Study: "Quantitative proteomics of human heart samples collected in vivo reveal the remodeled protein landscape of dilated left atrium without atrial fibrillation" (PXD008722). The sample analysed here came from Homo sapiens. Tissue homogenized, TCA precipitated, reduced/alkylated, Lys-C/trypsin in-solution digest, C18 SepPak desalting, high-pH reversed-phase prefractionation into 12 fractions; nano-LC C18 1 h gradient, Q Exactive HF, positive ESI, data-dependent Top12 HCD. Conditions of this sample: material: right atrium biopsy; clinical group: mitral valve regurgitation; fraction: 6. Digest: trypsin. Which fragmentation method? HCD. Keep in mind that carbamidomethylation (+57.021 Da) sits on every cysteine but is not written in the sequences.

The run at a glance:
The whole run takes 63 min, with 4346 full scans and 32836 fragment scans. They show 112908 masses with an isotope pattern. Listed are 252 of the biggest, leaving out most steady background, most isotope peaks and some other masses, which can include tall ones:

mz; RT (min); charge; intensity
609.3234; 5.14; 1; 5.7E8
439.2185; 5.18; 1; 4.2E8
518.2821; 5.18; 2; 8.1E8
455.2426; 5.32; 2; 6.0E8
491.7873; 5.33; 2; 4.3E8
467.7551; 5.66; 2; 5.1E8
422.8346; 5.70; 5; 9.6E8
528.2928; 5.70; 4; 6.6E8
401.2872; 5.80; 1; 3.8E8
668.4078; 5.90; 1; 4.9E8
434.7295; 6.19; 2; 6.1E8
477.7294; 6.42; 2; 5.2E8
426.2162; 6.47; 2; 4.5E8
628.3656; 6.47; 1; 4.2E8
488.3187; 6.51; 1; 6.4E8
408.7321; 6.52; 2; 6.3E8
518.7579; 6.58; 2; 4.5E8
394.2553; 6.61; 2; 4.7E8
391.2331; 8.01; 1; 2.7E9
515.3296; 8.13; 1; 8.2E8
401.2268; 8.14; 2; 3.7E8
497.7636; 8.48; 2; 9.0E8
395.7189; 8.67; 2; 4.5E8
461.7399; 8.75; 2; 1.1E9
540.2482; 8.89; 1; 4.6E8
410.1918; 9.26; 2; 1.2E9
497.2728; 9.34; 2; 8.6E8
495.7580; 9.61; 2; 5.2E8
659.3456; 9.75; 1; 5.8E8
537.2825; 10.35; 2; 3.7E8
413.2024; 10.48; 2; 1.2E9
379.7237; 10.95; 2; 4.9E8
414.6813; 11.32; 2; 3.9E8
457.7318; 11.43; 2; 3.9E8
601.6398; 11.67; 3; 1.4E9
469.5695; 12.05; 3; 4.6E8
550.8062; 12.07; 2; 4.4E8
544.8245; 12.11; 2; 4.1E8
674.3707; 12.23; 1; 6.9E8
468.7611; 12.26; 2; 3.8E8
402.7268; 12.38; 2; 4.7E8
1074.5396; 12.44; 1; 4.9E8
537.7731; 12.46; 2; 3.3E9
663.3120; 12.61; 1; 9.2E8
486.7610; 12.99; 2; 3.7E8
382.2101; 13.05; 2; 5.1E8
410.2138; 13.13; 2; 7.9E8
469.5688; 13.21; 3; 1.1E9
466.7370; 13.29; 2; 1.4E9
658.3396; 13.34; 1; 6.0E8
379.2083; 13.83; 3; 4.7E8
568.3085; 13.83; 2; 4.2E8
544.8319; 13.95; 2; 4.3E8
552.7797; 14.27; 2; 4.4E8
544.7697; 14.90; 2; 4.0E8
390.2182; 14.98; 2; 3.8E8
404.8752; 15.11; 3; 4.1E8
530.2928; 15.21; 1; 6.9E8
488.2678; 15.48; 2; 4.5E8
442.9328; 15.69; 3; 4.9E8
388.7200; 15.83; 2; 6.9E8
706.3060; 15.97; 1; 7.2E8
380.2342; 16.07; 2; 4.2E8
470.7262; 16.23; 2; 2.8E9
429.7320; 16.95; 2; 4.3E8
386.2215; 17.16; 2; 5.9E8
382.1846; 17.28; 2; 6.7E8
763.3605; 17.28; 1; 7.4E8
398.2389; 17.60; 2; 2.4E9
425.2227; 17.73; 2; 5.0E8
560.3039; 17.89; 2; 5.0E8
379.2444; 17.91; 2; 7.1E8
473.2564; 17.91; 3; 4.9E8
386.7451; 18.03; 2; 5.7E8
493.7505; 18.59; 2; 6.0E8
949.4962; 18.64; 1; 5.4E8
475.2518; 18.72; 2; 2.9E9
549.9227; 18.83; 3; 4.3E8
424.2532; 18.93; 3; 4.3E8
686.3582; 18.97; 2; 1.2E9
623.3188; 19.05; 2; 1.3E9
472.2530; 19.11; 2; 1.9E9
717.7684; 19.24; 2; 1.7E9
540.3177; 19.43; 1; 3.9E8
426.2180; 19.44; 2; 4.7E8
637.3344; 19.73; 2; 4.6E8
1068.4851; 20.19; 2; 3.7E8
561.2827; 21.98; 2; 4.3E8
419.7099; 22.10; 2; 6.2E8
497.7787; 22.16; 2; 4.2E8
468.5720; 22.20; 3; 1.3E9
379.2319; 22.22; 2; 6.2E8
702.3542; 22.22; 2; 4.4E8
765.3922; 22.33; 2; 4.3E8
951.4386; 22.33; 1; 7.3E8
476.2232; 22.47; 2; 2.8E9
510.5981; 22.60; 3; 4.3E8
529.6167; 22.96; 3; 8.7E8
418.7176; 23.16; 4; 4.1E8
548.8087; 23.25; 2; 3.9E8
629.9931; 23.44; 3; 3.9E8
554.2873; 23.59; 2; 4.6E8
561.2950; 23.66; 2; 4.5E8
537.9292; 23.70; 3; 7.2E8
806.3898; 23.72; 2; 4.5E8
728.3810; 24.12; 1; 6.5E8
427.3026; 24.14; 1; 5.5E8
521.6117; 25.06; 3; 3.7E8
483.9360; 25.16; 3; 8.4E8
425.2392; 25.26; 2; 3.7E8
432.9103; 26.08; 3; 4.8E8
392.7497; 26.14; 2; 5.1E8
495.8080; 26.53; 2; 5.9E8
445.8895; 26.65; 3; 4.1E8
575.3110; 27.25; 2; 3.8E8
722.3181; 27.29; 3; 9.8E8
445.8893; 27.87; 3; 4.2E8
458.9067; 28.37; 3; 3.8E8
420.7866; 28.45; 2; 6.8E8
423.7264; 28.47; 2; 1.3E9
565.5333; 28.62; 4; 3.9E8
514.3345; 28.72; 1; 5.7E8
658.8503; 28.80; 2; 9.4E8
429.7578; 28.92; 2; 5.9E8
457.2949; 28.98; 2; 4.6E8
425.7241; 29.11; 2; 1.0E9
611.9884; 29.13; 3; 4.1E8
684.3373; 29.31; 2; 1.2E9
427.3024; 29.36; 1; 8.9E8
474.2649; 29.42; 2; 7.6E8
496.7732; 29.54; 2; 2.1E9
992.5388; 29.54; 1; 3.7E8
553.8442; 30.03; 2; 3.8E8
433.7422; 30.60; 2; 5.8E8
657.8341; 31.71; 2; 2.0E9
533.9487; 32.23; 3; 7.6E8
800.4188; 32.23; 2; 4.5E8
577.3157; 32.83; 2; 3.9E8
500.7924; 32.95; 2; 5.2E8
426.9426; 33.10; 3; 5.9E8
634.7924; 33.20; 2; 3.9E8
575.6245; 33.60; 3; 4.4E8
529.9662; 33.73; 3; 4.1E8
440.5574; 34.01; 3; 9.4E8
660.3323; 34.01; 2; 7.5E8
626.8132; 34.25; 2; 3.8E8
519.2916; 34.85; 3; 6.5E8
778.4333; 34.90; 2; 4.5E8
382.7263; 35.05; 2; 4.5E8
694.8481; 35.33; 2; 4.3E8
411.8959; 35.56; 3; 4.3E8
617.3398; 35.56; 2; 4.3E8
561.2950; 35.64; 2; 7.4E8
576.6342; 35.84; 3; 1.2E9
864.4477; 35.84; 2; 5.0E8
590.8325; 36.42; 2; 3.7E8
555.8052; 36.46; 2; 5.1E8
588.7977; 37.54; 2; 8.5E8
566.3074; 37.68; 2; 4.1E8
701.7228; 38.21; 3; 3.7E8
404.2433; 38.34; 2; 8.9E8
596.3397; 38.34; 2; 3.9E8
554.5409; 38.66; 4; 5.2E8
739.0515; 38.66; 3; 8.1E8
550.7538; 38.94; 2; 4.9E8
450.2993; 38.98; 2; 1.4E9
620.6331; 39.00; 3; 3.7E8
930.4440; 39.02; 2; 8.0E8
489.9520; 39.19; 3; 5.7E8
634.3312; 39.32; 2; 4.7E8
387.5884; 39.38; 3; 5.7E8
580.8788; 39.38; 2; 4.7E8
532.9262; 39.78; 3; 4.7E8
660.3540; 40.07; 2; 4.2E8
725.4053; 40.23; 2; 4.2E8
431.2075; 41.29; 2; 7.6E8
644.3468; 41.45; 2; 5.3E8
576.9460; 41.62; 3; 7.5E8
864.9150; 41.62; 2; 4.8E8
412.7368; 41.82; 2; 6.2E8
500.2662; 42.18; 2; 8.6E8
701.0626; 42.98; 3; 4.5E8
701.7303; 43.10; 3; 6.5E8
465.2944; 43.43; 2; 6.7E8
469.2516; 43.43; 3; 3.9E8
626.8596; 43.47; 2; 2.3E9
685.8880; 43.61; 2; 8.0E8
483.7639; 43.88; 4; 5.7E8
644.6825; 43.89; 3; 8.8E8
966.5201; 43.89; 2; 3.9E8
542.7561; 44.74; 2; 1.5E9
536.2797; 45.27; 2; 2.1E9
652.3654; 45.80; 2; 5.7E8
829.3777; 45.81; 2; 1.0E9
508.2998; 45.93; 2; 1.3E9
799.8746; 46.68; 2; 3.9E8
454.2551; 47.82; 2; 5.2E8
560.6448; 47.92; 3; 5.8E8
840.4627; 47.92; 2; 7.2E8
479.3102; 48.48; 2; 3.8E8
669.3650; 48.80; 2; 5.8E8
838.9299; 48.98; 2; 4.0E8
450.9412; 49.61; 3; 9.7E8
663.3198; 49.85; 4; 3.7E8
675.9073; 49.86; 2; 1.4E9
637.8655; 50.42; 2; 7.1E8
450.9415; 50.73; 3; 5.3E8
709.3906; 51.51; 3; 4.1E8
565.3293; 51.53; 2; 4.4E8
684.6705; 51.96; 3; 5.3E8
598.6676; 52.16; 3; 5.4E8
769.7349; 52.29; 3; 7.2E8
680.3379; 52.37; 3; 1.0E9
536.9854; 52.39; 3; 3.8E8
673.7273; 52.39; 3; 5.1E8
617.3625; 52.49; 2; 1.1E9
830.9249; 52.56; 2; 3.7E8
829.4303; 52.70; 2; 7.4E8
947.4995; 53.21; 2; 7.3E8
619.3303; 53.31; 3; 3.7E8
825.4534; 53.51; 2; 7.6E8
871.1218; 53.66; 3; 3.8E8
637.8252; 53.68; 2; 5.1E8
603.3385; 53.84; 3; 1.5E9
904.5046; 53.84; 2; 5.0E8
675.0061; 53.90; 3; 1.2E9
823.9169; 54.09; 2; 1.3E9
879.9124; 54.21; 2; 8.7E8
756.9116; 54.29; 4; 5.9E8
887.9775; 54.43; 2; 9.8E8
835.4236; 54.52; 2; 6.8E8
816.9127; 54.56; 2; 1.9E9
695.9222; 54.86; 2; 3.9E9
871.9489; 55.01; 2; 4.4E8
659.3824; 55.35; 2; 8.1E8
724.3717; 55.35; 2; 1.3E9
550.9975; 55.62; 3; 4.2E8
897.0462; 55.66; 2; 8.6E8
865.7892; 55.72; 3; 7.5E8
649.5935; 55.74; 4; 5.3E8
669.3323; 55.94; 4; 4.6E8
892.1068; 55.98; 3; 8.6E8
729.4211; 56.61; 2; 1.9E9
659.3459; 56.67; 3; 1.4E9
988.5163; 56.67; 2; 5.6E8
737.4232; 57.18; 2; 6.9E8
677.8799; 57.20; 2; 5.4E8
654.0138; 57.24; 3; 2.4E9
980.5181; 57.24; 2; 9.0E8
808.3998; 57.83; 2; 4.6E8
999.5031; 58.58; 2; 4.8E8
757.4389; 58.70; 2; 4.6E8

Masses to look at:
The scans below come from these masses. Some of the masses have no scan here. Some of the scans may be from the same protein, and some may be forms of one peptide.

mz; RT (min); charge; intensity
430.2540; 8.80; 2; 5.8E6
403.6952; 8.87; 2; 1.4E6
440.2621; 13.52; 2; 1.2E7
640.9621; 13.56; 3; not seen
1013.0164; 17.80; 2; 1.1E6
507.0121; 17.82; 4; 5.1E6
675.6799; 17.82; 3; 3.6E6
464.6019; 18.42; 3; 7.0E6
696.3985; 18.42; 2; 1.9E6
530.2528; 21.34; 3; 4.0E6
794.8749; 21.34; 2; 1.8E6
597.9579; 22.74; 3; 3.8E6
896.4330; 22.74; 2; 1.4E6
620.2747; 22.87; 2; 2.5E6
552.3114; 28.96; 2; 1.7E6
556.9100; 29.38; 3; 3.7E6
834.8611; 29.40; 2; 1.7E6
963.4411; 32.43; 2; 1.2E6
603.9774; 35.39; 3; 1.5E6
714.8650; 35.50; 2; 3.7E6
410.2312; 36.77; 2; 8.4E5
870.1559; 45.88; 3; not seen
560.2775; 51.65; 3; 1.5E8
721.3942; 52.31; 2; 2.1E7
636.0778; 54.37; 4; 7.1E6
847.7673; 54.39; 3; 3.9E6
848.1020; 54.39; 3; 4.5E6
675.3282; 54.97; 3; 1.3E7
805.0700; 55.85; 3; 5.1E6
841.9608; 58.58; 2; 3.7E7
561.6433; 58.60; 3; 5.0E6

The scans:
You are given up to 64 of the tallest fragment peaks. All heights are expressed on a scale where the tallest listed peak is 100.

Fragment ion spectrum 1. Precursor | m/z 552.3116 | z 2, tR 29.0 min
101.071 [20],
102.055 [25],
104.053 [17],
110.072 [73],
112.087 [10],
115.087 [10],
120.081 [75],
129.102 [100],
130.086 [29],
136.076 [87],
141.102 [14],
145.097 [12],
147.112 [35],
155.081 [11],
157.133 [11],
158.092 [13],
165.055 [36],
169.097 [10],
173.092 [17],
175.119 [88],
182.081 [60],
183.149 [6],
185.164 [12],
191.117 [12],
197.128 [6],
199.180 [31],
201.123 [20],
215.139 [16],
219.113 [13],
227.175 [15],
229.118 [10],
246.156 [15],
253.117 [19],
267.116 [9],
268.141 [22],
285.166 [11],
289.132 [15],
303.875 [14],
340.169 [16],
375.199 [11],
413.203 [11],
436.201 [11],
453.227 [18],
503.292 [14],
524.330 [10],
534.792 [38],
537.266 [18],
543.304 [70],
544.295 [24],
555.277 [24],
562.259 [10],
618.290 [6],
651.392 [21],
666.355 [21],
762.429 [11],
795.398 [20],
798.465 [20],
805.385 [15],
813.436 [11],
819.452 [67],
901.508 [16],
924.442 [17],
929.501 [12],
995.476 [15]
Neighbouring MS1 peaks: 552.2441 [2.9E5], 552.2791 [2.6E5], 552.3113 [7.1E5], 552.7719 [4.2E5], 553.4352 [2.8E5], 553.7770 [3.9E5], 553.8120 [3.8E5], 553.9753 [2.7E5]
Peak identities:
  175.119 y1 +R
  453.227 y3 +FM
  762.429 y6 +PLV
  819.452 y7 +G
  285.166 b2 +QR
  651.392 b6
  798.465 b7 +F
  929.501 b8 +M
  158.092 y1-17
  289.132 y2-17
  436.201 y3-17
  268.141 b2-17
  101.071 a1
  901.508 a8
  543.304 parent-18^2
  104.053 Imm-M
  112.087 Imm-R-17
  120.081 Imm-F
Potential peptides: {"QRGPLVFMR": "almost certain, 99%"}
Source protein: Ribosome-releasing factor 2, mitochondrial (GFM2, Q969S9)

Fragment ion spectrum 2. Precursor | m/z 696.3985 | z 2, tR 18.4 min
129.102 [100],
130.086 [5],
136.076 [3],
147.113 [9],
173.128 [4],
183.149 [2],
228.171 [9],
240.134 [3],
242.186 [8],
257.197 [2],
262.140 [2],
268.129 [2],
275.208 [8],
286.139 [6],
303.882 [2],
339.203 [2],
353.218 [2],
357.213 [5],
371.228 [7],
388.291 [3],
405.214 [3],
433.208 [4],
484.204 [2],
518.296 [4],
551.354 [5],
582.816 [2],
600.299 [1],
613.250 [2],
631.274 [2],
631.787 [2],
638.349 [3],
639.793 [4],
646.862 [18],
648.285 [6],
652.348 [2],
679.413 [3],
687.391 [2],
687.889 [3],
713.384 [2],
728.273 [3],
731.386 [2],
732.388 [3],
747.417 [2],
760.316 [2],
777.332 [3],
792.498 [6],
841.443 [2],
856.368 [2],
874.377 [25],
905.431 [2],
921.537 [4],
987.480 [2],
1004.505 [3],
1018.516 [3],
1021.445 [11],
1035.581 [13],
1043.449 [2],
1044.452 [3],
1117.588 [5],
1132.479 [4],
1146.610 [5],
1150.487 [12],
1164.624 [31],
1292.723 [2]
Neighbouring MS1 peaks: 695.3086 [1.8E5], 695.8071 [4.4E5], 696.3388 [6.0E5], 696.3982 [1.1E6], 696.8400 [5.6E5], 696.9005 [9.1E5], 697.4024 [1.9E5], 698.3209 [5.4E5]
Peak identities:
  147.113 y1 +K
  275.208 y2 +K
  388.291 y3 +L
  551.354 y4 +Y
  679.413 y5 +Q
  792.498 y6 +L
  921.537 y7 +E
  1035.581 y8 +N
  518.296 y8^2
  1164.624 y9 +E
  582.816 y9^2
  1292.723 y10 +K
  646.862 y10^2
  228.171 b2 +VK
  357.213 b3 +E
  600.299 b5 +NE
  713.384 b6 +L
  841.443 b7 +Q
  1004.505 b8 +Y
  1117.588 b9 +L
  129.102 y1-18
  130.086 y1-17
  257.197 y2-18
  1146.610 y9-18
  638.349 y10-17^2
  339.203 b3-18
  987.480 b8-17
  687.391 parent-18^2
  687.889 parent-17^2
  405.214 LQY internal
  136.076 Imm-Y
Potential peptides: {"VKENELQYLKK": "almost certain, 99%"}
Source protein: TRIO and F-actin-binding protein (TRIOBP, Q9H2D6)

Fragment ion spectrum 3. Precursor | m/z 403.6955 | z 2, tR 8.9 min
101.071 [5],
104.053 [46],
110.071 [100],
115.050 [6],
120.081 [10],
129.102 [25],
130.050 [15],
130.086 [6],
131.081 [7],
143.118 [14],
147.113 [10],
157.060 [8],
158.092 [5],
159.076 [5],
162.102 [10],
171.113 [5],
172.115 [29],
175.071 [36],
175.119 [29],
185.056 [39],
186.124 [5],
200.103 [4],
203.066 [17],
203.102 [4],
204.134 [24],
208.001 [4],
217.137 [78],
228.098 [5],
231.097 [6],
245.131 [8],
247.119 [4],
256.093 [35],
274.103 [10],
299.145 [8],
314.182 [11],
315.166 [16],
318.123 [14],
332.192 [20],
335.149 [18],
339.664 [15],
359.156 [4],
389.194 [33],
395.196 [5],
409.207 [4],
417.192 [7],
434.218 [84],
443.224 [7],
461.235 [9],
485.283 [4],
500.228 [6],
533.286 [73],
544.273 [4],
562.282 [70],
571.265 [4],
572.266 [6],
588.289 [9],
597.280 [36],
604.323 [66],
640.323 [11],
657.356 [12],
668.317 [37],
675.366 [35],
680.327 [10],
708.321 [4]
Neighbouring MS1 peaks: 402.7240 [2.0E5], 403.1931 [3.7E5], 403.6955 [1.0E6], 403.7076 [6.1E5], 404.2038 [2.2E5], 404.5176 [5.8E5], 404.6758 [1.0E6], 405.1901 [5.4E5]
Peak identities:
  175.119 y1 +R
  335.149 y2 +C
  434.218 y3 +V
  533.286 y4 +V
  604.323 y5 +A
  203.066 b2 +DS
  274.103 b3 +A
  158.092 y1-17
  318.123 y2-17
  417.192 y3-17
  185.056 b2-18
  256.093 b3-18
  175.071 a2
Potential peptides: {"DSAVVCR": "almost certain, 99%"}
Source protein: Soluble scavenger receptor cysteine-rich domain-containing protein SSC5D (SSC5D, A1L4H1)

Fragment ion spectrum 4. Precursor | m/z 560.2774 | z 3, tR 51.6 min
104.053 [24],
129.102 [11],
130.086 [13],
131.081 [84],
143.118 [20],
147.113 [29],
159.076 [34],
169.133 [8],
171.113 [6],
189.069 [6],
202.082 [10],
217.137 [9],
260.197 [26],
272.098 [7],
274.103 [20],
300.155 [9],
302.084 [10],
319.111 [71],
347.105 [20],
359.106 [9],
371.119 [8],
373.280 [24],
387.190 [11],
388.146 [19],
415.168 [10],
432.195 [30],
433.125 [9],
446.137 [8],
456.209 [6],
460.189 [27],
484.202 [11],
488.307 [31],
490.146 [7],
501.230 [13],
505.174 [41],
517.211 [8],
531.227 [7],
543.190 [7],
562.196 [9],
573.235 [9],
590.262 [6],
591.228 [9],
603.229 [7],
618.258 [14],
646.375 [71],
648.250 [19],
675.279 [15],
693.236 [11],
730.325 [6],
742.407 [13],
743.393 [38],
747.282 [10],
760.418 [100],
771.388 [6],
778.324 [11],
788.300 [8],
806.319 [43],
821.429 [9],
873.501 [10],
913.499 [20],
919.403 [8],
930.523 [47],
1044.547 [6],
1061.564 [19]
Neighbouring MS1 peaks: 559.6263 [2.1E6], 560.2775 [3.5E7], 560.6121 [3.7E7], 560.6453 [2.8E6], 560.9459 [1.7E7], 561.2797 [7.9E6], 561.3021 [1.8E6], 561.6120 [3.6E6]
Peak identities: none
Potential peptides: unknown

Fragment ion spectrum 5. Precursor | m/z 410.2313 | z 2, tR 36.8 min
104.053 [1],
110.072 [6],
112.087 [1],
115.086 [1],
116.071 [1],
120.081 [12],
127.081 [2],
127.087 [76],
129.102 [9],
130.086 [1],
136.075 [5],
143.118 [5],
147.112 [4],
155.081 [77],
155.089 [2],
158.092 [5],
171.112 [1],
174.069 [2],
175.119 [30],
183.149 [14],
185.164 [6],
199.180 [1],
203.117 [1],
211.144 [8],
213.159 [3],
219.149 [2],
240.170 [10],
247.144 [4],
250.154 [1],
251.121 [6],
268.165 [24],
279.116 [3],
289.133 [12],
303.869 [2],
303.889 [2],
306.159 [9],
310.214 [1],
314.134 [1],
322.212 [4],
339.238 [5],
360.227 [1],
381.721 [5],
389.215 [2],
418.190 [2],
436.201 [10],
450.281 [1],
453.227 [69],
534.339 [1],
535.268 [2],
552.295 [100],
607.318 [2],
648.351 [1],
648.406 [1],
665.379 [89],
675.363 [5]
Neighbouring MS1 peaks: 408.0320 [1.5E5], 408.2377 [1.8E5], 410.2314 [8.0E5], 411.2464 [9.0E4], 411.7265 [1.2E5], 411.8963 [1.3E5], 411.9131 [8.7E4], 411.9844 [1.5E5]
Peak identities:
  175.119 y1 +R
  306.159 y2 +M
  453.227 y3 +F
  552.295 y4 +V
  665.379 y5 +L
  381.721 y6^2 +P
  155.081 b2 +GP
  268.165 b3 +L
  158.092 y1-17
  289.133 y2-17
  436.201 y3-17
  535.268 y4-17
  648.351 y5-17
  250.154 b3-18
  127.087 a2
  240.170 a3
  183.149 PL-28 internal
  185.164 LV-28 internal
  211.144 PL internal
  213.159 LV internal
  219.149 VF-28 internal
  247.144 VF internal
  251.121 FM-28 internal
  279.116 FM internal
  310.214 PLV internal
  360.227 LVF internal
  104.053 Imm-M
  112.087 Imm-R-17
  120.081 Imm-F
Potential peptides: {"GPLVFMR": "almost certain, 99%"}
Source protein: Ribosome-releasing factor 2, mitochondrial (GFM2, Q969S9)

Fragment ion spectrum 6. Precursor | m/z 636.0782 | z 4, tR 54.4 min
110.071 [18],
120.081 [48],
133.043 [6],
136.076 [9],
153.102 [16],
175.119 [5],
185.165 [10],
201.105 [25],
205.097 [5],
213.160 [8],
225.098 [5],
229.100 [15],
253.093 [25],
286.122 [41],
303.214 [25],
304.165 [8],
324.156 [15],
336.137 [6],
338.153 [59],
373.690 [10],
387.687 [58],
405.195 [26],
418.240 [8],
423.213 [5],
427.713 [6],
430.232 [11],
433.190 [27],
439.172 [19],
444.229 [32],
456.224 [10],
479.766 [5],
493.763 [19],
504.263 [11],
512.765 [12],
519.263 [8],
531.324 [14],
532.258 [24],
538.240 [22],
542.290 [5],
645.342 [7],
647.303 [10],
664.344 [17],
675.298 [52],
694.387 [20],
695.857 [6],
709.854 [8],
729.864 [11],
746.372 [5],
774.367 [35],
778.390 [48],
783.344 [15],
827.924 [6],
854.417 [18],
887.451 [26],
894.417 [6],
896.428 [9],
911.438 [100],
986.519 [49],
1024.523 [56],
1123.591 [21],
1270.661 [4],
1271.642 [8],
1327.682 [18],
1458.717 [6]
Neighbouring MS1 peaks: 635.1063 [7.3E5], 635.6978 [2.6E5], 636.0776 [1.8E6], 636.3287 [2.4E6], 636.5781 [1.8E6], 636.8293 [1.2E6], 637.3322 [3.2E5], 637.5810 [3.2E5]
Peak identities:
  303.214 y2 +RK
  418.240 y3 +D
  531.324 y4 +L
  694.387 y5 +Y
  854.417 y6 +C
  427.713 y6^2
  911.438 y7 +G
  456.224 y7^2
  1024.523 y8 +I
  512.765 y8^2
  1123.591 y9 +V
  1270.661 y10 +F
  1327.682 y11 +G
  664.344 y11^2
  1458.717 y12 +M
  729.864 y12^2
  778.390 y13^2 +P
  519.263 y13^3
  827.924 y14^2 +V
  253.093 b2 +DH
  439.172 b3 +W
  538.240 b4 +V
  675.298 b5 +H
  338.153 b5^2
  774.367 b6 +V
  387.687 b6^2
  887.451 b7 +L
  444.229 b7^2
  986.519 b8 +V
  493.763 b8^2
  542.290 b9^2 +P
  1271.642 b11 +MG
  709.854 b12^2 +F
  894.417 y7-17
  225.098 a2
  647.303 a5
  746.372 a6
  185.165 VL-28 internal
  201.105 PM-28 internal
  205.097 GF internal
  213.160 VL internal
  229.100 PM internal
  286.122 PMG internal
  304.165 GFV internal
  336.137 MGF internal
  423.213 HWV internal
  433.190 PMGF internal
  532.258 PMGFV internal
  645.342 PMGFVI internal
  110.071 Imm-H
  120.081 Imm-F
  133.043 Imm-C(cam)
  136.076 Imm-Y
Potential peptides: {"DHWVHVLVPMGFVIGCYLDRK": "almost certain, 98%"}
Source protein: NADH dehydrogenase [ubiquinone] 1 beta subcomplex subunit 1 (NDUFB1, O75438)

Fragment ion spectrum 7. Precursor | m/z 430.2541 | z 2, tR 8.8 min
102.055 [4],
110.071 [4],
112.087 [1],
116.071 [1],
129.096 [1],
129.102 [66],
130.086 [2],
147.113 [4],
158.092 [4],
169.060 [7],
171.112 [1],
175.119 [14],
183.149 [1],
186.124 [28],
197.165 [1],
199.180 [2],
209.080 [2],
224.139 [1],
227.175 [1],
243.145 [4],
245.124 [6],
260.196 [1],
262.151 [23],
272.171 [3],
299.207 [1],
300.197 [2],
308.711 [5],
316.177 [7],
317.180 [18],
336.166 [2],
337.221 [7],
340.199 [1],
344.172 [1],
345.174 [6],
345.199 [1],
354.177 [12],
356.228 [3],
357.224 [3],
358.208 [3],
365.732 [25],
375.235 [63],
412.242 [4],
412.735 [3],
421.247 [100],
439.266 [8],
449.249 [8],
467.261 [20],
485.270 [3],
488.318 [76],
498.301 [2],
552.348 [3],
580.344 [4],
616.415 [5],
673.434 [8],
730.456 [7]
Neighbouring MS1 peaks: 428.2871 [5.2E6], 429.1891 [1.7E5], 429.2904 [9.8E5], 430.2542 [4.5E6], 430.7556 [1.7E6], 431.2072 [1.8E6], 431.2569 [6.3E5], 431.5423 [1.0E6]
Peak identities:
  175.119 y1 +R
  262.151 y2 +S
  375.235 y3 +I
  488.318 y4 +I
  616.415 y5 +K
  308.711 y5^2
  730.456 y6 +N
  365.732 y6^2
  485.270 b4
  158.092 y1-17
  245.124 y2-17
  357.224 y3-18
  358.208 y3-17
  300.197 y5-17^2
  354.177 b3-18
  467.261 b4-18
  580.344 b5-18
  102.055 a1
  421.247 parent-18^2
  199.180 II-28 internal
  227.175 II internal
  243.145 NK internal
  356.228 NKI internal
  112.087 Imm-R-17
Potential peptides: {"ENKIISR": "almost certain, 99%"}
Source protein: Carbohydrate sulfotransferase 3 (CHST3, Q7LGC8)

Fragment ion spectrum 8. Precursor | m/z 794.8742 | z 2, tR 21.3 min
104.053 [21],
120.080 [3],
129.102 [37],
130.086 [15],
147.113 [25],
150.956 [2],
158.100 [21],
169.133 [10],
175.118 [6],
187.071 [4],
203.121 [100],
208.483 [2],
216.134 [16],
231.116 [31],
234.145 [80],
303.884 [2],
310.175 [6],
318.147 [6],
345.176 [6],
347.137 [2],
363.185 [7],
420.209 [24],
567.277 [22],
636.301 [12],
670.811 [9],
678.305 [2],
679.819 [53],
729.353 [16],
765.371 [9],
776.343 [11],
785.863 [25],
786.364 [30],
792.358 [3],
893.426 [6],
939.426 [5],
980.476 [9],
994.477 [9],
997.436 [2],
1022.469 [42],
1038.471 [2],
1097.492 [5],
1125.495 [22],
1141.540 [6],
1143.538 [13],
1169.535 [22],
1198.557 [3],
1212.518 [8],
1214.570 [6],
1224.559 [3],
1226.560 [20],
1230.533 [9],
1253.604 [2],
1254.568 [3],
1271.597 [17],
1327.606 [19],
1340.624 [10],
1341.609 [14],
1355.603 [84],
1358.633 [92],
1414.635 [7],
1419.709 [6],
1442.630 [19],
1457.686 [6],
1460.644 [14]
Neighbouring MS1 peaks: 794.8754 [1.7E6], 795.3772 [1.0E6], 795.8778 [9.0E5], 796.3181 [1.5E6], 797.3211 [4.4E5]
Peak identities:
  147.113 y1 +K
  234.145 y2 +S
  363.185 y3 +E
  420.209 y4 +G
  567.277 y5 +F
  980.476 y8 +RQE
  1143.538 y9 +Y
  1214.570 y10 +A
  1271.597 y11 +G
  636.301 y11^2
  1358.633 y12 +S
  679.819 y12^2
  1457.686 y13 +V
  729.353 y13^2
  231.116 b2 +MV
  318.147 b3 +S
  765.371 b7
  893.426 b8 +Q
  1022.469 b9 +E
  1169.535 b10 +F
  1226.560 b11 +G
  1355.603 b12 +E
  678.305 b12^2
  1442.630 b13 +S
  129.102 y1-18
  130.086 y1-17
  216.134 y2-18
  345.176 y3-18
  1254.568 y11-17
  1340.624 y12-18
  1341.609 y12-17
  670.811 y12-18^2
  203.121 a2
  994.477 a9
  1141.540 a10
  1198.557 a11
  1327.606 a12
  1414.635 a13
  785.863 parent-18^2
  786.364 parent-17^2
  187.071 GE internal
  104.053 Imm-M
  120.080 Imm-F
Potential peptides: {"MVSGAYRQEFGESK": "almost certain, 99%"}
Source protein: Methylmalonyl-CoA mutase, mitochondrial (MMUT, P22033)

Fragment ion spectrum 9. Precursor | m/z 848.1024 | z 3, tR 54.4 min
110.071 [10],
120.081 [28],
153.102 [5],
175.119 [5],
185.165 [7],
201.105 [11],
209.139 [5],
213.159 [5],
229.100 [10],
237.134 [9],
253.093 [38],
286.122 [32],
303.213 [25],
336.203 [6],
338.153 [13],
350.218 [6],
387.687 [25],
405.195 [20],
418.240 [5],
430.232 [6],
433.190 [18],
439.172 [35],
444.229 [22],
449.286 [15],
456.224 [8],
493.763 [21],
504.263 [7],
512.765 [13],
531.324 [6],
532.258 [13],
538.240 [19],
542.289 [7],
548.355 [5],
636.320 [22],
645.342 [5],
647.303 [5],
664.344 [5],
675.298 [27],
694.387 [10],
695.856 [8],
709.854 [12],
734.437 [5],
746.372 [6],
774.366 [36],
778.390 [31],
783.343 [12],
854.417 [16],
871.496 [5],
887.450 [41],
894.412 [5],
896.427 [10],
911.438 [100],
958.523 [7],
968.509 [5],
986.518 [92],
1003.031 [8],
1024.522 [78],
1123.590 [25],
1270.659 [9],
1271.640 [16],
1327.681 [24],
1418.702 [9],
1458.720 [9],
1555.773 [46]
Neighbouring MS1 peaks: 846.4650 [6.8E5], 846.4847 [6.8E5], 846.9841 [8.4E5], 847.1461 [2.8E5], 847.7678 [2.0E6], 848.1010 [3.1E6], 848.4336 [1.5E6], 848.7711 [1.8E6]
Peak identities:
  303.213 y2 +RK
  418.240 y3 +D
  531.324 y4 +L
  694.387 y5 +Y
  854.417 y6 +C
  911.438 y7 +G
  456.224 y7^2
  1024.522 y8 +I
  512.765 y8^2
  1123.590 y9 +V
  1270.659 y10 +F
  1327.681 y11 +G
  664.344 y11^2
  1458.720 y12 +M
  1555.773 y13 +P
  778.390 y13^2
  253.093 b2 +DH
  439.172 b3 +W
  538.240 b4 +V
  675.298 b5 +H
  338.153 b5^2
  774.366 b6 +V
  387.687 b6^2
  887.450 b7 +L
  444.229 b7^2
  986.518 b8 +V
  493.763 b8^2
  542.289 b9^2 +P
  1271.640 b11 +MG
  636.320 b11^2
  1418.702 b12 +F
  709.854 b12^2
  894.412 y7-17
  968.509 b8-18
  647.303 a5
  746.372 a6
  958.523 a8
  185.165 VL-28 internal
  201.105 PM-28 internal
  209.139 VH-28 internal
  213.159 VL internal
  229.100 PM internal
  237.134 VH internal
  286.122 PMG internal
  336.203 VHV internal
  350.218 HVL internal
  433.190 PMGF internal
  449.286 VHVL internal
  532.258 PMGFV internal
  645.342 PMGFVI internal
  110.071 Imm-H
  120.081 Imm-F
Potential peptides: {"DHWVHVLVPMGFVIGCYLDRK via the M+1 peak": "almost certain, 99%"}
Source protein: NADH dehydrogenase [ubiquinone] 1 beta subcomplex subunit 1 (NDUFB1, O75438)

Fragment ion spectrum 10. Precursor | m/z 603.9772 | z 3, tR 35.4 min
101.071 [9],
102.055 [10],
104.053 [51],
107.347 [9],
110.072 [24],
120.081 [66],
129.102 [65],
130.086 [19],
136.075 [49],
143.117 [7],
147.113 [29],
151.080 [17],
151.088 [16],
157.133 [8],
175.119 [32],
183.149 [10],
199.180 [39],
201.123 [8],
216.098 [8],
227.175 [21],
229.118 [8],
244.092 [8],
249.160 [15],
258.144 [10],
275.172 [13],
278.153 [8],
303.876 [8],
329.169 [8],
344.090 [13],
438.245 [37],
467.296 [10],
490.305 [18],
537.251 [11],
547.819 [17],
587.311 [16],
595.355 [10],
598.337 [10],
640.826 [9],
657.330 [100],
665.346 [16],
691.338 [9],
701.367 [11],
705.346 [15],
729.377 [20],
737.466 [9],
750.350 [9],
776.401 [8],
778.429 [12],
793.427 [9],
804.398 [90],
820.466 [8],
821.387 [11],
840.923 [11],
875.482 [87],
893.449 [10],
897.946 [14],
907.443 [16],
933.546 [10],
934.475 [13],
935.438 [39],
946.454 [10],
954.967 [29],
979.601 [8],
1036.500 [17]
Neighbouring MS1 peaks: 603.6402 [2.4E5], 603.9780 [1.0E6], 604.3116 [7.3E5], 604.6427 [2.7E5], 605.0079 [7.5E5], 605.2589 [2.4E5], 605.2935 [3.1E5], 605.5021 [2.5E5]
Peak identities:
  147.113 y1 +K
  278.153 y2 +M
  537.251 y4 +QM
  665.346 y5 +K
  778.429 y6 +L
  875.482 y7 +P
  438.245 y7^2
  657.330 b6
  329.169 b6^2
  804.398 b7 +F
  935.438 b8 +M
  701.367 b12^2
  129.102 y1-18
  130.086 y1-17
  120.081 b2-17^2
  776.401 a7
  907.443 a8
  216.098 QS internal
  467.296 PLKQ internal
  598.337 PLKQM internal
  729.377 PLKQMM internal
  101.071 Imm-Q
  104.053 Imm-M
Potential peptides: {"VRQSADFMPLKQMMK": "almost certain, 99%"}
Source protein: Atypical kinase COQ8A, mitochondrial (COQ8A, Q8NI60)

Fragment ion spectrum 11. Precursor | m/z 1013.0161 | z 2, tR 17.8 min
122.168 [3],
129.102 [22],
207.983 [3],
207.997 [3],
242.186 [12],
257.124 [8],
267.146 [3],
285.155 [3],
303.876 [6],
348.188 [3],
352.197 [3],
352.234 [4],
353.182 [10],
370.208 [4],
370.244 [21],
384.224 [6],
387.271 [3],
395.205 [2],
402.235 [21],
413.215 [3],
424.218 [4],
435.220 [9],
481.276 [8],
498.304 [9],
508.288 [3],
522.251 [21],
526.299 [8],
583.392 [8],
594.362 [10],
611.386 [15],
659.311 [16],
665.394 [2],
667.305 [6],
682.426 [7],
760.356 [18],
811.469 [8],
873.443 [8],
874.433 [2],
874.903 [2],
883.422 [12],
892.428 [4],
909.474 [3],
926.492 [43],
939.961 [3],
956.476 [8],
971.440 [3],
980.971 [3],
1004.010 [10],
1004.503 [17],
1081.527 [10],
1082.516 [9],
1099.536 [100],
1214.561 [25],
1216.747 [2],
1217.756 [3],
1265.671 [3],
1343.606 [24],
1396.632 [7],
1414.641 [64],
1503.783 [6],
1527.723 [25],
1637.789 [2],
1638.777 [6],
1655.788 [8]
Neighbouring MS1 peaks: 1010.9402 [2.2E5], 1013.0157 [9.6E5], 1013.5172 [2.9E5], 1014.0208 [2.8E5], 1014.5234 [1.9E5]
Peak identities:
  348.188 y3 +SNK
  435.220 y4 +S
  522.251 y5 +S
  659.311 y6 +H
  760.356 y7 +T
  873.443 y8 +L
  1099.536 y10 +PE
  1214.561 y11 +D
  1343.606 y12 +E
  1414.641 y13 +A
  1527.723 y14 +I
  1655.788 y15 +Q
  892.428 y16^2 +Q
  956.476 y17^2 +K
  242.186 b2 +LK
  370.244 b3 +Q
  498.304 b4 +Q
  611.386 b5 +I
  682.426 b6 +A
  811.469 b7 +E
  926.492 b8 +D
  1265.671 b11 +PEL
  1503.783 b13 +TH
  939.961 b17^2
  129.102 y1-18
  1081.527 y10-18
  1082.516 y10-17
  1396.632 y13-18
  1637.789 y15-18
  1638.777 y15-17
  883.422 y16-18^2
  352.234 b3-18
  481.276 b4-17
  594.362 b5-17
  665.394 b6-17
  909.474 b8-17
  874.433 b16-17^2
  583.392 a5
  1004.010 parent-18^2
  1004.503 parent-17^2
  257.124 QQ internal
  352.197 LTH internal
  370.208 QQI internal
Potential peptides: {"LKQQIAEDPELTHSSSNK": "almost certain, 99%"}
Source protein: Ras-related protein Rab-23 (RAB23, Q9ULC3)

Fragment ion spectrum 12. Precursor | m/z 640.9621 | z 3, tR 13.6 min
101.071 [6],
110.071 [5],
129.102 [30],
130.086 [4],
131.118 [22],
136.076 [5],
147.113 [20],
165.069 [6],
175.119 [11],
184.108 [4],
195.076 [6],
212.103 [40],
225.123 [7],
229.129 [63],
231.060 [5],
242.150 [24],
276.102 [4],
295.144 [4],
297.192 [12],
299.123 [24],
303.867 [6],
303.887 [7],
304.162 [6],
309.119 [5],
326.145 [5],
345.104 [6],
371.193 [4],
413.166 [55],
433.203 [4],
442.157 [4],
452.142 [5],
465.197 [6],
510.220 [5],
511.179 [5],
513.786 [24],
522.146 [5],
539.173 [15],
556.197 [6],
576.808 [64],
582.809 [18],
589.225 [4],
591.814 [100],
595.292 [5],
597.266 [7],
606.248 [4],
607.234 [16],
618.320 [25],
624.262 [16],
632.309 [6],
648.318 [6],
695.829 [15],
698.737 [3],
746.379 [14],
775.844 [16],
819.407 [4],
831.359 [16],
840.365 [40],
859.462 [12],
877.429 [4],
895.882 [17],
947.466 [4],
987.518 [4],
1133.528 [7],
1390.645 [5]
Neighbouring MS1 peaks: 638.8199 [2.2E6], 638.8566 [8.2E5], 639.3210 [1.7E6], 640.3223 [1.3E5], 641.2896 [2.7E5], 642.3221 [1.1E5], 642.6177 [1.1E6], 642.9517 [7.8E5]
Peak identities:
  175.119 y1 +R
  304.162 y2 +E
  433.203 y3 +E
  618.320 y5 +GK
  746.379 y6 +Q
  859.462 y7 +L
  987.518 y8 +Q
  595.292 y10^2 +SD
  1390.645 y12 +SN
  695.829 y12^2
  775.844 y13^2 +C
  840.365 y14^2 +E
  242.150 b2 +LQ
  371.193 b3 +E
  831.359 y14-18^2
  895.882 y15-17^2
  225.123 b2-17
  101.071 Imm-Q
Potential peptides: {"LQECSNSDQLQGKEER": "almost certain, 99%"}
Source protein: Protein kintoun (DNAAF2, Q9NVR5)

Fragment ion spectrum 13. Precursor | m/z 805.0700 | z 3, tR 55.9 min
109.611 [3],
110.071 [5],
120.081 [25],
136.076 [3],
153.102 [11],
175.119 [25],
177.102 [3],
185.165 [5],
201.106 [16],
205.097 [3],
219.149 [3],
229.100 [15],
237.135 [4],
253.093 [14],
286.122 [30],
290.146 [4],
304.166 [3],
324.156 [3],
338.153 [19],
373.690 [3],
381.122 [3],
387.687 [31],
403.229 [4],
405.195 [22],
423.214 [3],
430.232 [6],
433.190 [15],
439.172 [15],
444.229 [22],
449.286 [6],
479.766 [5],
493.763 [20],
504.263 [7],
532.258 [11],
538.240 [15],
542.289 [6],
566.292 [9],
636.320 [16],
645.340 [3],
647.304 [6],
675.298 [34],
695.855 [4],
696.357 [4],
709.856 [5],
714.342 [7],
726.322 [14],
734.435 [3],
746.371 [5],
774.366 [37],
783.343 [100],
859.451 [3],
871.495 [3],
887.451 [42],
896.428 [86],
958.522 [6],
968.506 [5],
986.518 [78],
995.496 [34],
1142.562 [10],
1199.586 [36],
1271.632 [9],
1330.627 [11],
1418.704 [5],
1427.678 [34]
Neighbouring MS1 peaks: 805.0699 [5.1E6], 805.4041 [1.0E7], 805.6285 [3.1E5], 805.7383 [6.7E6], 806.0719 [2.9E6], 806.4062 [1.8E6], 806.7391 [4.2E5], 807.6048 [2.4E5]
Against scan 6, this peptide measures about 128.10 Da lighter. The peaks in common include that scan's b6^2, b7, b7^2, b8, b8^2, b9^2, b11 and b12^2. Moved by the same mass: scan 6's y2 to 175.119 (y1 here), y3 to 290.146 (y2 here), y4 to 403.229 (y3 here), y5 to 566.292 (y4 here), y6 to 726.322 (y5 here).
Peak identities:
  175.119 y1 +R
  290.146 y2 +D
  403.229 y3 +L
  566.292 y4 +Y
  726.322 y5 +C
  783.343 y6 +G
  896.428 y7 +I
  995.496 y8 +V
  1142.562 y9 +F
  1199.586 y10 +G
  1330.627 y11 +M
  1427.678 y12 +P
  714.342 y12^2
  253.093 b2 +DH
  439.172 b3 +W
  538.240 b4 +V
  675.298 b5 +H
  338.153 b5^2
  774.366 b6 +V
  387.687 b6^2
  887.451 b7 +L
  444.229 b7^2
  986.518 b8 +V
  493.763 b8^2
  542.289 b9^2 +P
  1271.632 b11 +MG
  636.320 b11^2
  1418.704 b12 +F
  709.856 b12^2
  968.506 b8-18
  647.304 a5
  746.371 a6
  859.451 a7
  958.522 a8
  177.102 GF-28 internal
  201.106 PM-28 internal
  205.097 GF internal
  229.100 PM internal
  237.135 VH internal
  286.122 PMG internal
  304.166 GFV internal
  381.122 GCY internal
  423.214 HWV internal
  433.190 PMGF internal
  449.286 VHVL internal
  532.258 PMGFV internal
  645.340 PMGFVI internal
  110.071 Imm-H
  120.081 Imm-F
  136.076 Imm-Y
Potential peptides: {"DHWVHVLVPMGFVIGCYLDR": "almost certain, 99%"}
Source protein: NADH dehydrogenase [ubiquinone] 1 beta subcomplex subunit 1 (NDUFB1, O75438)

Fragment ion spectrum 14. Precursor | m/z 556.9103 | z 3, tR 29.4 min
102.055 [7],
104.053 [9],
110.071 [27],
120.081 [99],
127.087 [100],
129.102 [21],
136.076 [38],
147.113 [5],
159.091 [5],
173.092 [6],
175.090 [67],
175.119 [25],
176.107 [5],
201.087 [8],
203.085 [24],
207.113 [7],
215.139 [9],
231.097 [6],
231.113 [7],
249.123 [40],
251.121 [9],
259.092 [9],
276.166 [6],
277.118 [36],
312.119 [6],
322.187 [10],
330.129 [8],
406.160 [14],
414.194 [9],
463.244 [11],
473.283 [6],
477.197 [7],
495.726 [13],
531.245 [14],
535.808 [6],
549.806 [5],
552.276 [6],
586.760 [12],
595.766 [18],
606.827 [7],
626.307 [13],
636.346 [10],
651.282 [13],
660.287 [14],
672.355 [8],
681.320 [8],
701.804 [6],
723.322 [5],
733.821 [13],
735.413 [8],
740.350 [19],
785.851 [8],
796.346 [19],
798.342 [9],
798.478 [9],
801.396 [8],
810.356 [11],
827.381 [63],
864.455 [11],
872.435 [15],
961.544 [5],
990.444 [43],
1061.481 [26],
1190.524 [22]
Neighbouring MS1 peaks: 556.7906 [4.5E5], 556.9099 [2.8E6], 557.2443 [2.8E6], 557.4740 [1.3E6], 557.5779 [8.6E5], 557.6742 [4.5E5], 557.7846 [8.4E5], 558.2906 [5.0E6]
Peak identities:
  175.119 y1 +R
  463.244 y3 +CK
  626.307 y4 +Y
  740.350 y5 +N
  827.381 y6 +S
  414.194 y6^2
  990.444 y7 +Y
  495.726 y7^2
  1061.481 y8 +A
  531.245 y8^2
  1190.524 y9 +E
  595.766 y9^2
  660.287 y10^2 +E
  733.821 y11^2 +F
  203.085 b2 +AM
  723.322 y5-17
  810.356 y6-17
  586.760 y9-18^2
  651.282 y10-18^2
  175.090 a2
  173.092 EA-28 internal
  201.087 EA internal
  231.097 EE-28 internal
  249.123 FE-28 internal
  259.092 EE internal
  277.118 FE internal
  312.119 EEA-18 internal
  330.129 EEA internal
  406.160 FEE internal
  477.197 FEEA internal
  102.055 Imm-E
  104.053 Imm-M
  120.081 Imm-F
  136.076 Imm-Y
Potential peptides: {"AMFEEAYSNYCKR": "almost certain, 99%"}
Source protein: Atypical kinase COQ8A, mitochondrial (COQ8A, Q8NI60)

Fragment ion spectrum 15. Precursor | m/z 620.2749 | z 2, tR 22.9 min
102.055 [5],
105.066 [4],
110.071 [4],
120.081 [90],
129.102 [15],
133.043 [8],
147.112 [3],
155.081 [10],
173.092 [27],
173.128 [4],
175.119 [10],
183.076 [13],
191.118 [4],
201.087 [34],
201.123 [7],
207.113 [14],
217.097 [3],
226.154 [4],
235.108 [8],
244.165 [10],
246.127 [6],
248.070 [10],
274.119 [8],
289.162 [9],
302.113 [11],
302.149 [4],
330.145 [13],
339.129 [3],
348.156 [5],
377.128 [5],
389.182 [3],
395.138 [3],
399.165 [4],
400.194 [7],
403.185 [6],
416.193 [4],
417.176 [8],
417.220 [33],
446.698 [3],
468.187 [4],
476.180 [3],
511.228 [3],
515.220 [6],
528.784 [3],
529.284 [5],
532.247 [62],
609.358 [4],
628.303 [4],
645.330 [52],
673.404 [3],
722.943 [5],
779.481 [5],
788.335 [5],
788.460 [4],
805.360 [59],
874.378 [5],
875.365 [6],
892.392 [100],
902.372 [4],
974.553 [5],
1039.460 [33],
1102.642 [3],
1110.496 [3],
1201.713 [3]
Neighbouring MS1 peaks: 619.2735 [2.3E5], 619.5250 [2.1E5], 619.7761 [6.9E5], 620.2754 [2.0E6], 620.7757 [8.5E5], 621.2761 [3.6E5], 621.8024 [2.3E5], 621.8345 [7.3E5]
Peak identities:
  175.119 y1 +R
  289.162 y2 +N
  417.220 y3 +Q
  532.247 y4 +D
  645.330 y5 +I
  805.360 y6 +C
  403.185 y6^2
  892.392 y7 +S
  446.698 y7^2
  1039.460 y8 +F
  1110.496 y9 +A
  201.087 b2 +EA
  348.156 b3 +F
  400.194 y3-17
  515.220 y4-17
  628.303 y5-17
  788.335 y6-17
  874.378 y7-18
  875.365 y7-17
  511.228 y8-18^2
  183.076 b2-18
  330.145 b3-18
  417.176 b4-18
  102.055 a1
  173.092 a2
  207.113 FS-28 internal
  217.097 FS-18 internal
  235.108 FS internal
  246.127 CI-28 internal
  248.070 SC internal
  274.119 CI internal
  377.128 FSC-18 internal
  395.138 FSC internal
  476.180 SCID internal
  120.081 Imm-F
  133.043 Imm-C(cam)
Potential peptides: {"EAFSCIDQNR": "almost certain, 99%"}
Source protein: Myosin regulatory light chain 2, atrial isoform (MYL7, Q01449)

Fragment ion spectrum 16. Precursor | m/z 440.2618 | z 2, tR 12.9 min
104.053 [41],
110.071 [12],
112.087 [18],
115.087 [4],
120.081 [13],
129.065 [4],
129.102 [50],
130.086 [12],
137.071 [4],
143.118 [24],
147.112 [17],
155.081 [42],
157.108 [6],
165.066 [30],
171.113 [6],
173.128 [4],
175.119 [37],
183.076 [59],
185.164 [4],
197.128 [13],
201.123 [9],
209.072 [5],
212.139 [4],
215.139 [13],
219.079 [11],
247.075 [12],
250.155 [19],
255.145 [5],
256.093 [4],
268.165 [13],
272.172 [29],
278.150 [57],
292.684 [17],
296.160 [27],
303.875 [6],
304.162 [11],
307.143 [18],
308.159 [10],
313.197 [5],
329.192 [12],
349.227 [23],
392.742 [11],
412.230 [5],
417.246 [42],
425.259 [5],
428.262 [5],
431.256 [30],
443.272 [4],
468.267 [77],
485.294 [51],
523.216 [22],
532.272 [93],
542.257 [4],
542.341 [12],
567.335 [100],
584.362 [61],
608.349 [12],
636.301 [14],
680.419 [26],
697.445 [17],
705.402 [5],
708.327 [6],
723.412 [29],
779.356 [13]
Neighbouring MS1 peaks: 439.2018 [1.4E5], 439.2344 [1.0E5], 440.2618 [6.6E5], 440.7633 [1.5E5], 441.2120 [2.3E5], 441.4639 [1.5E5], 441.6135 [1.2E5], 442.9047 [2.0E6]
Peak identities:
  175.119 y1 +R
  272.172 y2 +P
  155.081 b2 +GP
  412.230 b4 +TR
  608.349 b6 +VP
  705.402 b7 +P
  157.108 y1-18
  255.145 y2-17
  137.071 b2-18
  431.256 parent-18^2
  112.087 Imm-R-17
Potential peptides: {"GPTRVPPR": "less likely, 25%"}
Source protein: Cyclin-dependent kinase 12 (CDK12, Q9NYV4), if the peptide is right

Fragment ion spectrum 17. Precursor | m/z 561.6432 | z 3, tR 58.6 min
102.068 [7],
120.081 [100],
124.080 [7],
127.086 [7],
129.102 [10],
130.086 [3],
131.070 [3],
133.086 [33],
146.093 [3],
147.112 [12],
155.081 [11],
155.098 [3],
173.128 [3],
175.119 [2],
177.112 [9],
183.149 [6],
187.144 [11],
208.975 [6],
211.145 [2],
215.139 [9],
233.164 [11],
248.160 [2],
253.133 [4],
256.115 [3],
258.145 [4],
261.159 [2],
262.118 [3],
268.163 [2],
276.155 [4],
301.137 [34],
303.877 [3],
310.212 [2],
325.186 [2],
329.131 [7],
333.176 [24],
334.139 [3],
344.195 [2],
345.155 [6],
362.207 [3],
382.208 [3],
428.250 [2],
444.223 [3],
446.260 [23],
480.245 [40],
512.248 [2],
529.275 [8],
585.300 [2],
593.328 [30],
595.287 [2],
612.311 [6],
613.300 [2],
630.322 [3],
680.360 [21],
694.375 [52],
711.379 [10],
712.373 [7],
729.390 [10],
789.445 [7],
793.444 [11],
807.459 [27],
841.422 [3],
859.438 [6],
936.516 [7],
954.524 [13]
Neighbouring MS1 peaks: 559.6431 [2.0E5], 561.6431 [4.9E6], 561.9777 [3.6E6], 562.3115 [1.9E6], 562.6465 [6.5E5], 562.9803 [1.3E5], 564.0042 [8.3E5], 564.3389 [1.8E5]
Peak identities:
  147.112 y1 +K
  276.155 y2 +E
  333.176 y3 +G
  480.245 y4 +F
  593.328 y5 +L
  694.375 y6 +T
  807.459 y7 +L
  954.524 y8 +F
  155.081 b2 +GP
  268.163 b3 +I
  382.208 b4 +N
  529.275 b5 +F
  630.322 b6 +T
  729.390 b7 +V
  129.102 y1-18
  130.086 y1-17
  258.145 y2-18
  789.445 y7-18
  936.516 y8-18
  512.248 b5-17
  612.311 b6-18
  613.300 b6-17
  711.379 b7-18
  859.438 b8-17
  127.086 a2
  183.149 PI-28 internal
  187.144 LT-28 internal
  211.145 PI internal
  215.139 LT internal
  233.164 FL-28 internal
  261.159 FL internal
  262.118 NF internal
  325.186 PIN internal
  334.139 FGE internal
  344.195 FLT-18 internal
  362.207 FLT internal
  120.081 Imm-F
Potential peptides: {"GPINFTVFLTLFGEK": "almost certain, 99%"}
Source protein: Myosin regulatory light chain 2, atrial isoform (MYL7, Q01449)

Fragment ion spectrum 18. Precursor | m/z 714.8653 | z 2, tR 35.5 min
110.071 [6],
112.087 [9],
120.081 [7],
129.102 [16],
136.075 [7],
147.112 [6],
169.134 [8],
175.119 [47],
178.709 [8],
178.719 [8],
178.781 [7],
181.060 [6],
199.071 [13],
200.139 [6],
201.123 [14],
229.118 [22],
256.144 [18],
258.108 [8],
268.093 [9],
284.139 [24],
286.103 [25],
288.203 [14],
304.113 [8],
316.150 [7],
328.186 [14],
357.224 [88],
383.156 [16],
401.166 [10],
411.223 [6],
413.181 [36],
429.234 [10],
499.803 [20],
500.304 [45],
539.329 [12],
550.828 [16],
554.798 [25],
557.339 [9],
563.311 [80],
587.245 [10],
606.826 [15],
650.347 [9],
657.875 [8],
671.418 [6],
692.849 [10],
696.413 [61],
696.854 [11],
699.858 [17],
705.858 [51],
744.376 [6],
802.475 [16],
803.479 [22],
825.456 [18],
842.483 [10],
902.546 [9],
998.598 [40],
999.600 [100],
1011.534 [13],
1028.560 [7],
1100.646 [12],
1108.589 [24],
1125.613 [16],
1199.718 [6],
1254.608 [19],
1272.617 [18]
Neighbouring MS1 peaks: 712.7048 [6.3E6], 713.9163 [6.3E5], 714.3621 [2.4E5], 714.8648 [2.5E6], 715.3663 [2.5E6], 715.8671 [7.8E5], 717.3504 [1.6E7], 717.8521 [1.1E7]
Peak identities:
  175.119 y1 +R
  357.224 y6^2
  842.483 y7 +E
  1028.560 y8 +W
  1125.613 y9 +P
  563.311 y9^2
  606.826 y10^2 +S
  650.347 y11^2 +S
  304.113 b3 +(ac)-SSS
  401.166 b4 +P
  587.245 b5 +W
  1254.608 b11
  696.413 y6-17
  825.456 y7-17
  1011.534 y8-17
  1108.589 y9-17
  554.798 y9-17^2
  199.071 b2-18
  286.103 b3-18
  383.156 b4-18
  705.858 parent-18^2
  256.144 PW-28 internal
  284.139 PW internal
  413.181 PWE internal
  539.329 PATLR internal
  112.087 Imm-R-17
Potential peptides: {"(ac)-SSSPWEPATLRR": "almost certain, 99%"}
Source protein: Sterol carrier protein 2 (SCP2, P22307)

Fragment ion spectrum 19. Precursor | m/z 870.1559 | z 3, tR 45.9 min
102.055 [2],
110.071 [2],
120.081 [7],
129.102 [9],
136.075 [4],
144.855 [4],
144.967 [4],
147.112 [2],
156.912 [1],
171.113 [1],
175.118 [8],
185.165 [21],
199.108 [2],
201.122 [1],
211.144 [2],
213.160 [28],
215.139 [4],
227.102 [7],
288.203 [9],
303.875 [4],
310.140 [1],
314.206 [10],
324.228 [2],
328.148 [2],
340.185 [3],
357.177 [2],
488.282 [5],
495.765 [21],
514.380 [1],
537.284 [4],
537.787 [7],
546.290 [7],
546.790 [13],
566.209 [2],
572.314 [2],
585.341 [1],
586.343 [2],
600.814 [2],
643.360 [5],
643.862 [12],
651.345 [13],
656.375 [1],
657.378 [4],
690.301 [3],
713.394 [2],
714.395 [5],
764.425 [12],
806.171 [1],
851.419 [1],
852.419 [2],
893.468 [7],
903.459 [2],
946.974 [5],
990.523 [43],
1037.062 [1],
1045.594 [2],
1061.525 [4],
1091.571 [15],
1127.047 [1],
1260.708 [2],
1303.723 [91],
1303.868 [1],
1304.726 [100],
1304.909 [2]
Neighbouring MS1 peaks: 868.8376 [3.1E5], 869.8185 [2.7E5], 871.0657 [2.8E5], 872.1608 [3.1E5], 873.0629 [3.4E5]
Peak identities: none
Potential peptides: unknown

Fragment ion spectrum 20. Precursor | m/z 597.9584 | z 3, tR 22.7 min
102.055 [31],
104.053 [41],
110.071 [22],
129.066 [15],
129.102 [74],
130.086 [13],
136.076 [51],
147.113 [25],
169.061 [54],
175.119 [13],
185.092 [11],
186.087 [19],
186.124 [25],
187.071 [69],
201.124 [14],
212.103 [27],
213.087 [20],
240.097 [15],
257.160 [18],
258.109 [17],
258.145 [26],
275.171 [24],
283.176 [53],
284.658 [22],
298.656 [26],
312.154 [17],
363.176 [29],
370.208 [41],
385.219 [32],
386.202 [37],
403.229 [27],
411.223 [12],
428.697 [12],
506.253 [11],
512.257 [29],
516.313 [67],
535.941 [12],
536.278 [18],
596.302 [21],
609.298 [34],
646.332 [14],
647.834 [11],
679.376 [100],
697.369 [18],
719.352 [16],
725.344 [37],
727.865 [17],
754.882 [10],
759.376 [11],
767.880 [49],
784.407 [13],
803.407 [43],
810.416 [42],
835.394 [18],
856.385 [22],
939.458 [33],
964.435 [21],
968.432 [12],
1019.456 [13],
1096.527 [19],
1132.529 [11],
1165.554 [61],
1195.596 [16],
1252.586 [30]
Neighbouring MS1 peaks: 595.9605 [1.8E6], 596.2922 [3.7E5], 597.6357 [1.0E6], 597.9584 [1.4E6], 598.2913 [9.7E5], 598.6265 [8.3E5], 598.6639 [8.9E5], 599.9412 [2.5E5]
Peak identities:
  147.113 y1 +K
  275.171 y2 +Q
  403.229 y3 +Q
  516.313 y4 +I
  679.376 y5 +Y
  810.416 y6 +M
  939.458 y7 +E
  1165.554 y9 +PE
  1252.586 y10 +S
  719.352 y12^2 +GK
  767.880 y13^2 +P
  512.257 y13^3
  803.407 y14^2 +A
  187.071 b2 +EG
  258.109 b3 +A
  129.102 y1-18
  130.086 y1-17
  257.160 y2-18
  258.145 y2-17
  385.219 y3-18
  386.202 y3-17
  169.061 b2-18
  240.097 b3-18
  609.298 b7-18
  835.394 b9-18
  964.435 b10-18
  102.055 a1
  129.066 GA internal
  185.092 SP internal
  186.124 GK internal
  283.176 PGK internal
  370.208 IQQ internal
  596.302 PGKSPE internal
  104.053 Imm-M
  136.076 Imm-Y
Potential peptides: {"EGAPGKSPEEMYIQQK": "almost certain, 99%"}
Source protein: Beta-catenin-interacting protein 1 (CTNNBIP1, Q9NSA3)

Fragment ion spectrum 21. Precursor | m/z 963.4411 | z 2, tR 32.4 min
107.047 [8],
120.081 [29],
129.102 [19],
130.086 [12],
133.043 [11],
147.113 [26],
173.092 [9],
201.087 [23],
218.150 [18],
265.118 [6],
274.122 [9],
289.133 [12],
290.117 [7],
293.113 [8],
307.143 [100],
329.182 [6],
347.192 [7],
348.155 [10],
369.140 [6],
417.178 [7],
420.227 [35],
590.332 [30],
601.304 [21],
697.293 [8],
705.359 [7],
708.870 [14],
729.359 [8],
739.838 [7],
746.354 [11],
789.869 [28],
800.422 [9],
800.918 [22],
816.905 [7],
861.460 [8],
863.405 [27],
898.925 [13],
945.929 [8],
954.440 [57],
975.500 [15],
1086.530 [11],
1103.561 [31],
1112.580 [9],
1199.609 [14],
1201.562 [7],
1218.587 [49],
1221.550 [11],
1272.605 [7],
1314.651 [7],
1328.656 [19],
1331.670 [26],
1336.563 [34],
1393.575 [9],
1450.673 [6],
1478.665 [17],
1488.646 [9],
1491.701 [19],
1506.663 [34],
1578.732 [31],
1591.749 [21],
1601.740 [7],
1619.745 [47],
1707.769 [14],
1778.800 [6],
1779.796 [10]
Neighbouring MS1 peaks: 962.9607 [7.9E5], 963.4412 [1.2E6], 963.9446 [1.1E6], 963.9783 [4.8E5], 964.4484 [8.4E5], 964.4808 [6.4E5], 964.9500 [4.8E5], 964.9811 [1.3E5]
Compared with scan 15, this peptide measures about 686.33 Da heavier. The peaks in common include scan 15's b2 and b3. Shifted by that mass: that scan's y1 to 861.460 (y7 here), y2 to 975.500 (y8 here), y3 to 1103.561 (y9 here), y4 to 1218.587 (y10 here), y5 to 1331.670 (y11 here).
Peak identities:
  147.113 y1 +K
  307.143 y2 +C
  420.227 y3 +I
  590.332 y5 +GI
  705.359 y6 +D
  861.460 y7 +R
  975.500 y8 +N
  1103.561 y9 +Q
  1218.587 y10 +D
  1331.670 y11 +I
  1491.701 y12 +C
  746.354 y12^2
  1578.732 y13 +S
  789.869 y13^2
  863.405 y14^2 +F
  898.925 y15^2 +A
  201.087 b2 +EA
  348.155 b3 +F
  1336.563 b11
  1393.575 b12 +G
  697.293 b12^2
  1506.663 b13 +I
  1619.745 b14 +I
  129.102 y1-18
  130.086 y1-17
  289.133 y2-18
  290.117 y2-17
  1086.530 y9-17
  1201.562 y10-17
  1314.651 y11-17
  417.178 b4-18
  1488.646 b13-18
  1601.740 b14-18
  173.092 a2
  1478.665 a13
  1591.749 a14
  954.440 parent-18^2
  274.122 CI internal
  120.081 Imm-F
  133.043 Imm-C(cam)
Potential peptides: {"EAFSCIDQNRDGIICK": "highly likely, 90%"}
Source protein: Myosin regulatory light chain 2, atrial isoform (MYL7, Q01449)

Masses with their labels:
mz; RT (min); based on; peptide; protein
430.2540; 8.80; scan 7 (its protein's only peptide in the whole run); ENKIISR; CHST3 (rests on one peptide)
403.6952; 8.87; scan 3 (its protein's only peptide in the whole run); DSAVVCR; SSC5D (rests on one peptide)
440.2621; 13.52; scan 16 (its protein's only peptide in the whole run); GPTRVPPR (only a guess); CDK12, if the peptide is right (rests on one peptide)
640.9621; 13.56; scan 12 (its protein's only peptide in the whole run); LQECSNSDQLQGKEER; DNAAF2 (rests on one peptide)
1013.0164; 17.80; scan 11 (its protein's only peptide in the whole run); LKQQIAEDPELTHSSSNK; RAB23 (rests on one peptide)
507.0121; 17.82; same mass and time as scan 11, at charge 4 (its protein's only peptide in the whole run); LKQQIAEDPELTHSSSNK; RAB23 (rests on one peptide)
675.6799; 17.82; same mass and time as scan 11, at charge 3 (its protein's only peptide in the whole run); LKQQIAEDPELTHSSSNK; RAB23 (rests on one peptide)
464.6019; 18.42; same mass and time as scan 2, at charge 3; VKENELQYLKK; TRIOBP
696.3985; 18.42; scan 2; VKENELQYLKK; TRIOBP
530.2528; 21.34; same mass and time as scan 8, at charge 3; MVSGAYRQEFGESK; MMUT
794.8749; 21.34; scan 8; MVSGAYRQEFGESK; MMUT
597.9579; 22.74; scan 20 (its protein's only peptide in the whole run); EGAPGKSPEEMYIQQK; CTNNBIP1 (rests on one peptide)
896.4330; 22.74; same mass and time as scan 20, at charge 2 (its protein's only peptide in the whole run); EGAPGKSPEEMYIQQK; CTNNBIP1 (rests on one peptide)
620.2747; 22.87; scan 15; EAFSCIDQNR; MYL7
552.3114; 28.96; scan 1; QRGPLVFMR; GFM2
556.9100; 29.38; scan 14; AMFEEAYSNYCKR; COQ8A
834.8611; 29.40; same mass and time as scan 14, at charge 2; AMFEEAYSNYCKR; COQ8A
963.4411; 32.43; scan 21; EAFSCIDQNRDGIICK; MYL7
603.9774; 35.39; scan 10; VRQSADFMPLKQMMK; COQ8A
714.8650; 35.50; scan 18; (ac)-SSSPWEPATLRR; SCP2
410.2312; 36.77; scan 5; GPLVFMR; GFM2
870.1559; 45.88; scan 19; no label; -
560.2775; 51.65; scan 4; no label; -
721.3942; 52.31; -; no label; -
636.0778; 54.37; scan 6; DHWVHVLVPMGFVIGCYLDRK; NDUFB1
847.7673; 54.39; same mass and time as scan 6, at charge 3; DHWVHVLVPMGFVIGCYLDRK; NDUFB1
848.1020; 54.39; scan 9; DHWVHVLVPMGFVIGCYLDRK via the M+1 peak; NDUFB1
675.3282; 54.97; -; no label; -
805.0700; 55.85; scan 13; DHWVHVLVPMGFVIGCYLDR; NDUFB1
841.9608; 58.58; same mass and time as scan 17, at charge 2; GPINFTVFLTLFGEK; MYL7
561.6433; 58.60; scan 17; GPINFTVFLTLFGEK; MYL7

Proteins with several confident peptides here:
- Scans 1 and 5: 2 peptides of Ribosome-releasing factor 2, mitochondrial (GFM2, Q969S9). These scans cover residues 379-387 of its 779 residues.
- Scans 6, 9 and 13: 2 peptides of NADH dehydrogenase [ubiquinone] 1 beta subcomplex subunit 1 (NDUFB1, O75438). These scans cover residues 10-30 of its 58 residues.
- Scans 10 and 14: 2 peptides of Atypical kinase COQ8A, mitochondrial (COQ8A, Q8NI60). These scans cover residues 300-314 and 631-643 of its 647 residues.
- Scans 15, 17 and 21: 3 peptides of Myosin regulatory light chain 2, atrial isoform (MYL7, Q01449). These scans cover residues 39-54 and 83-97 of its 175 residues.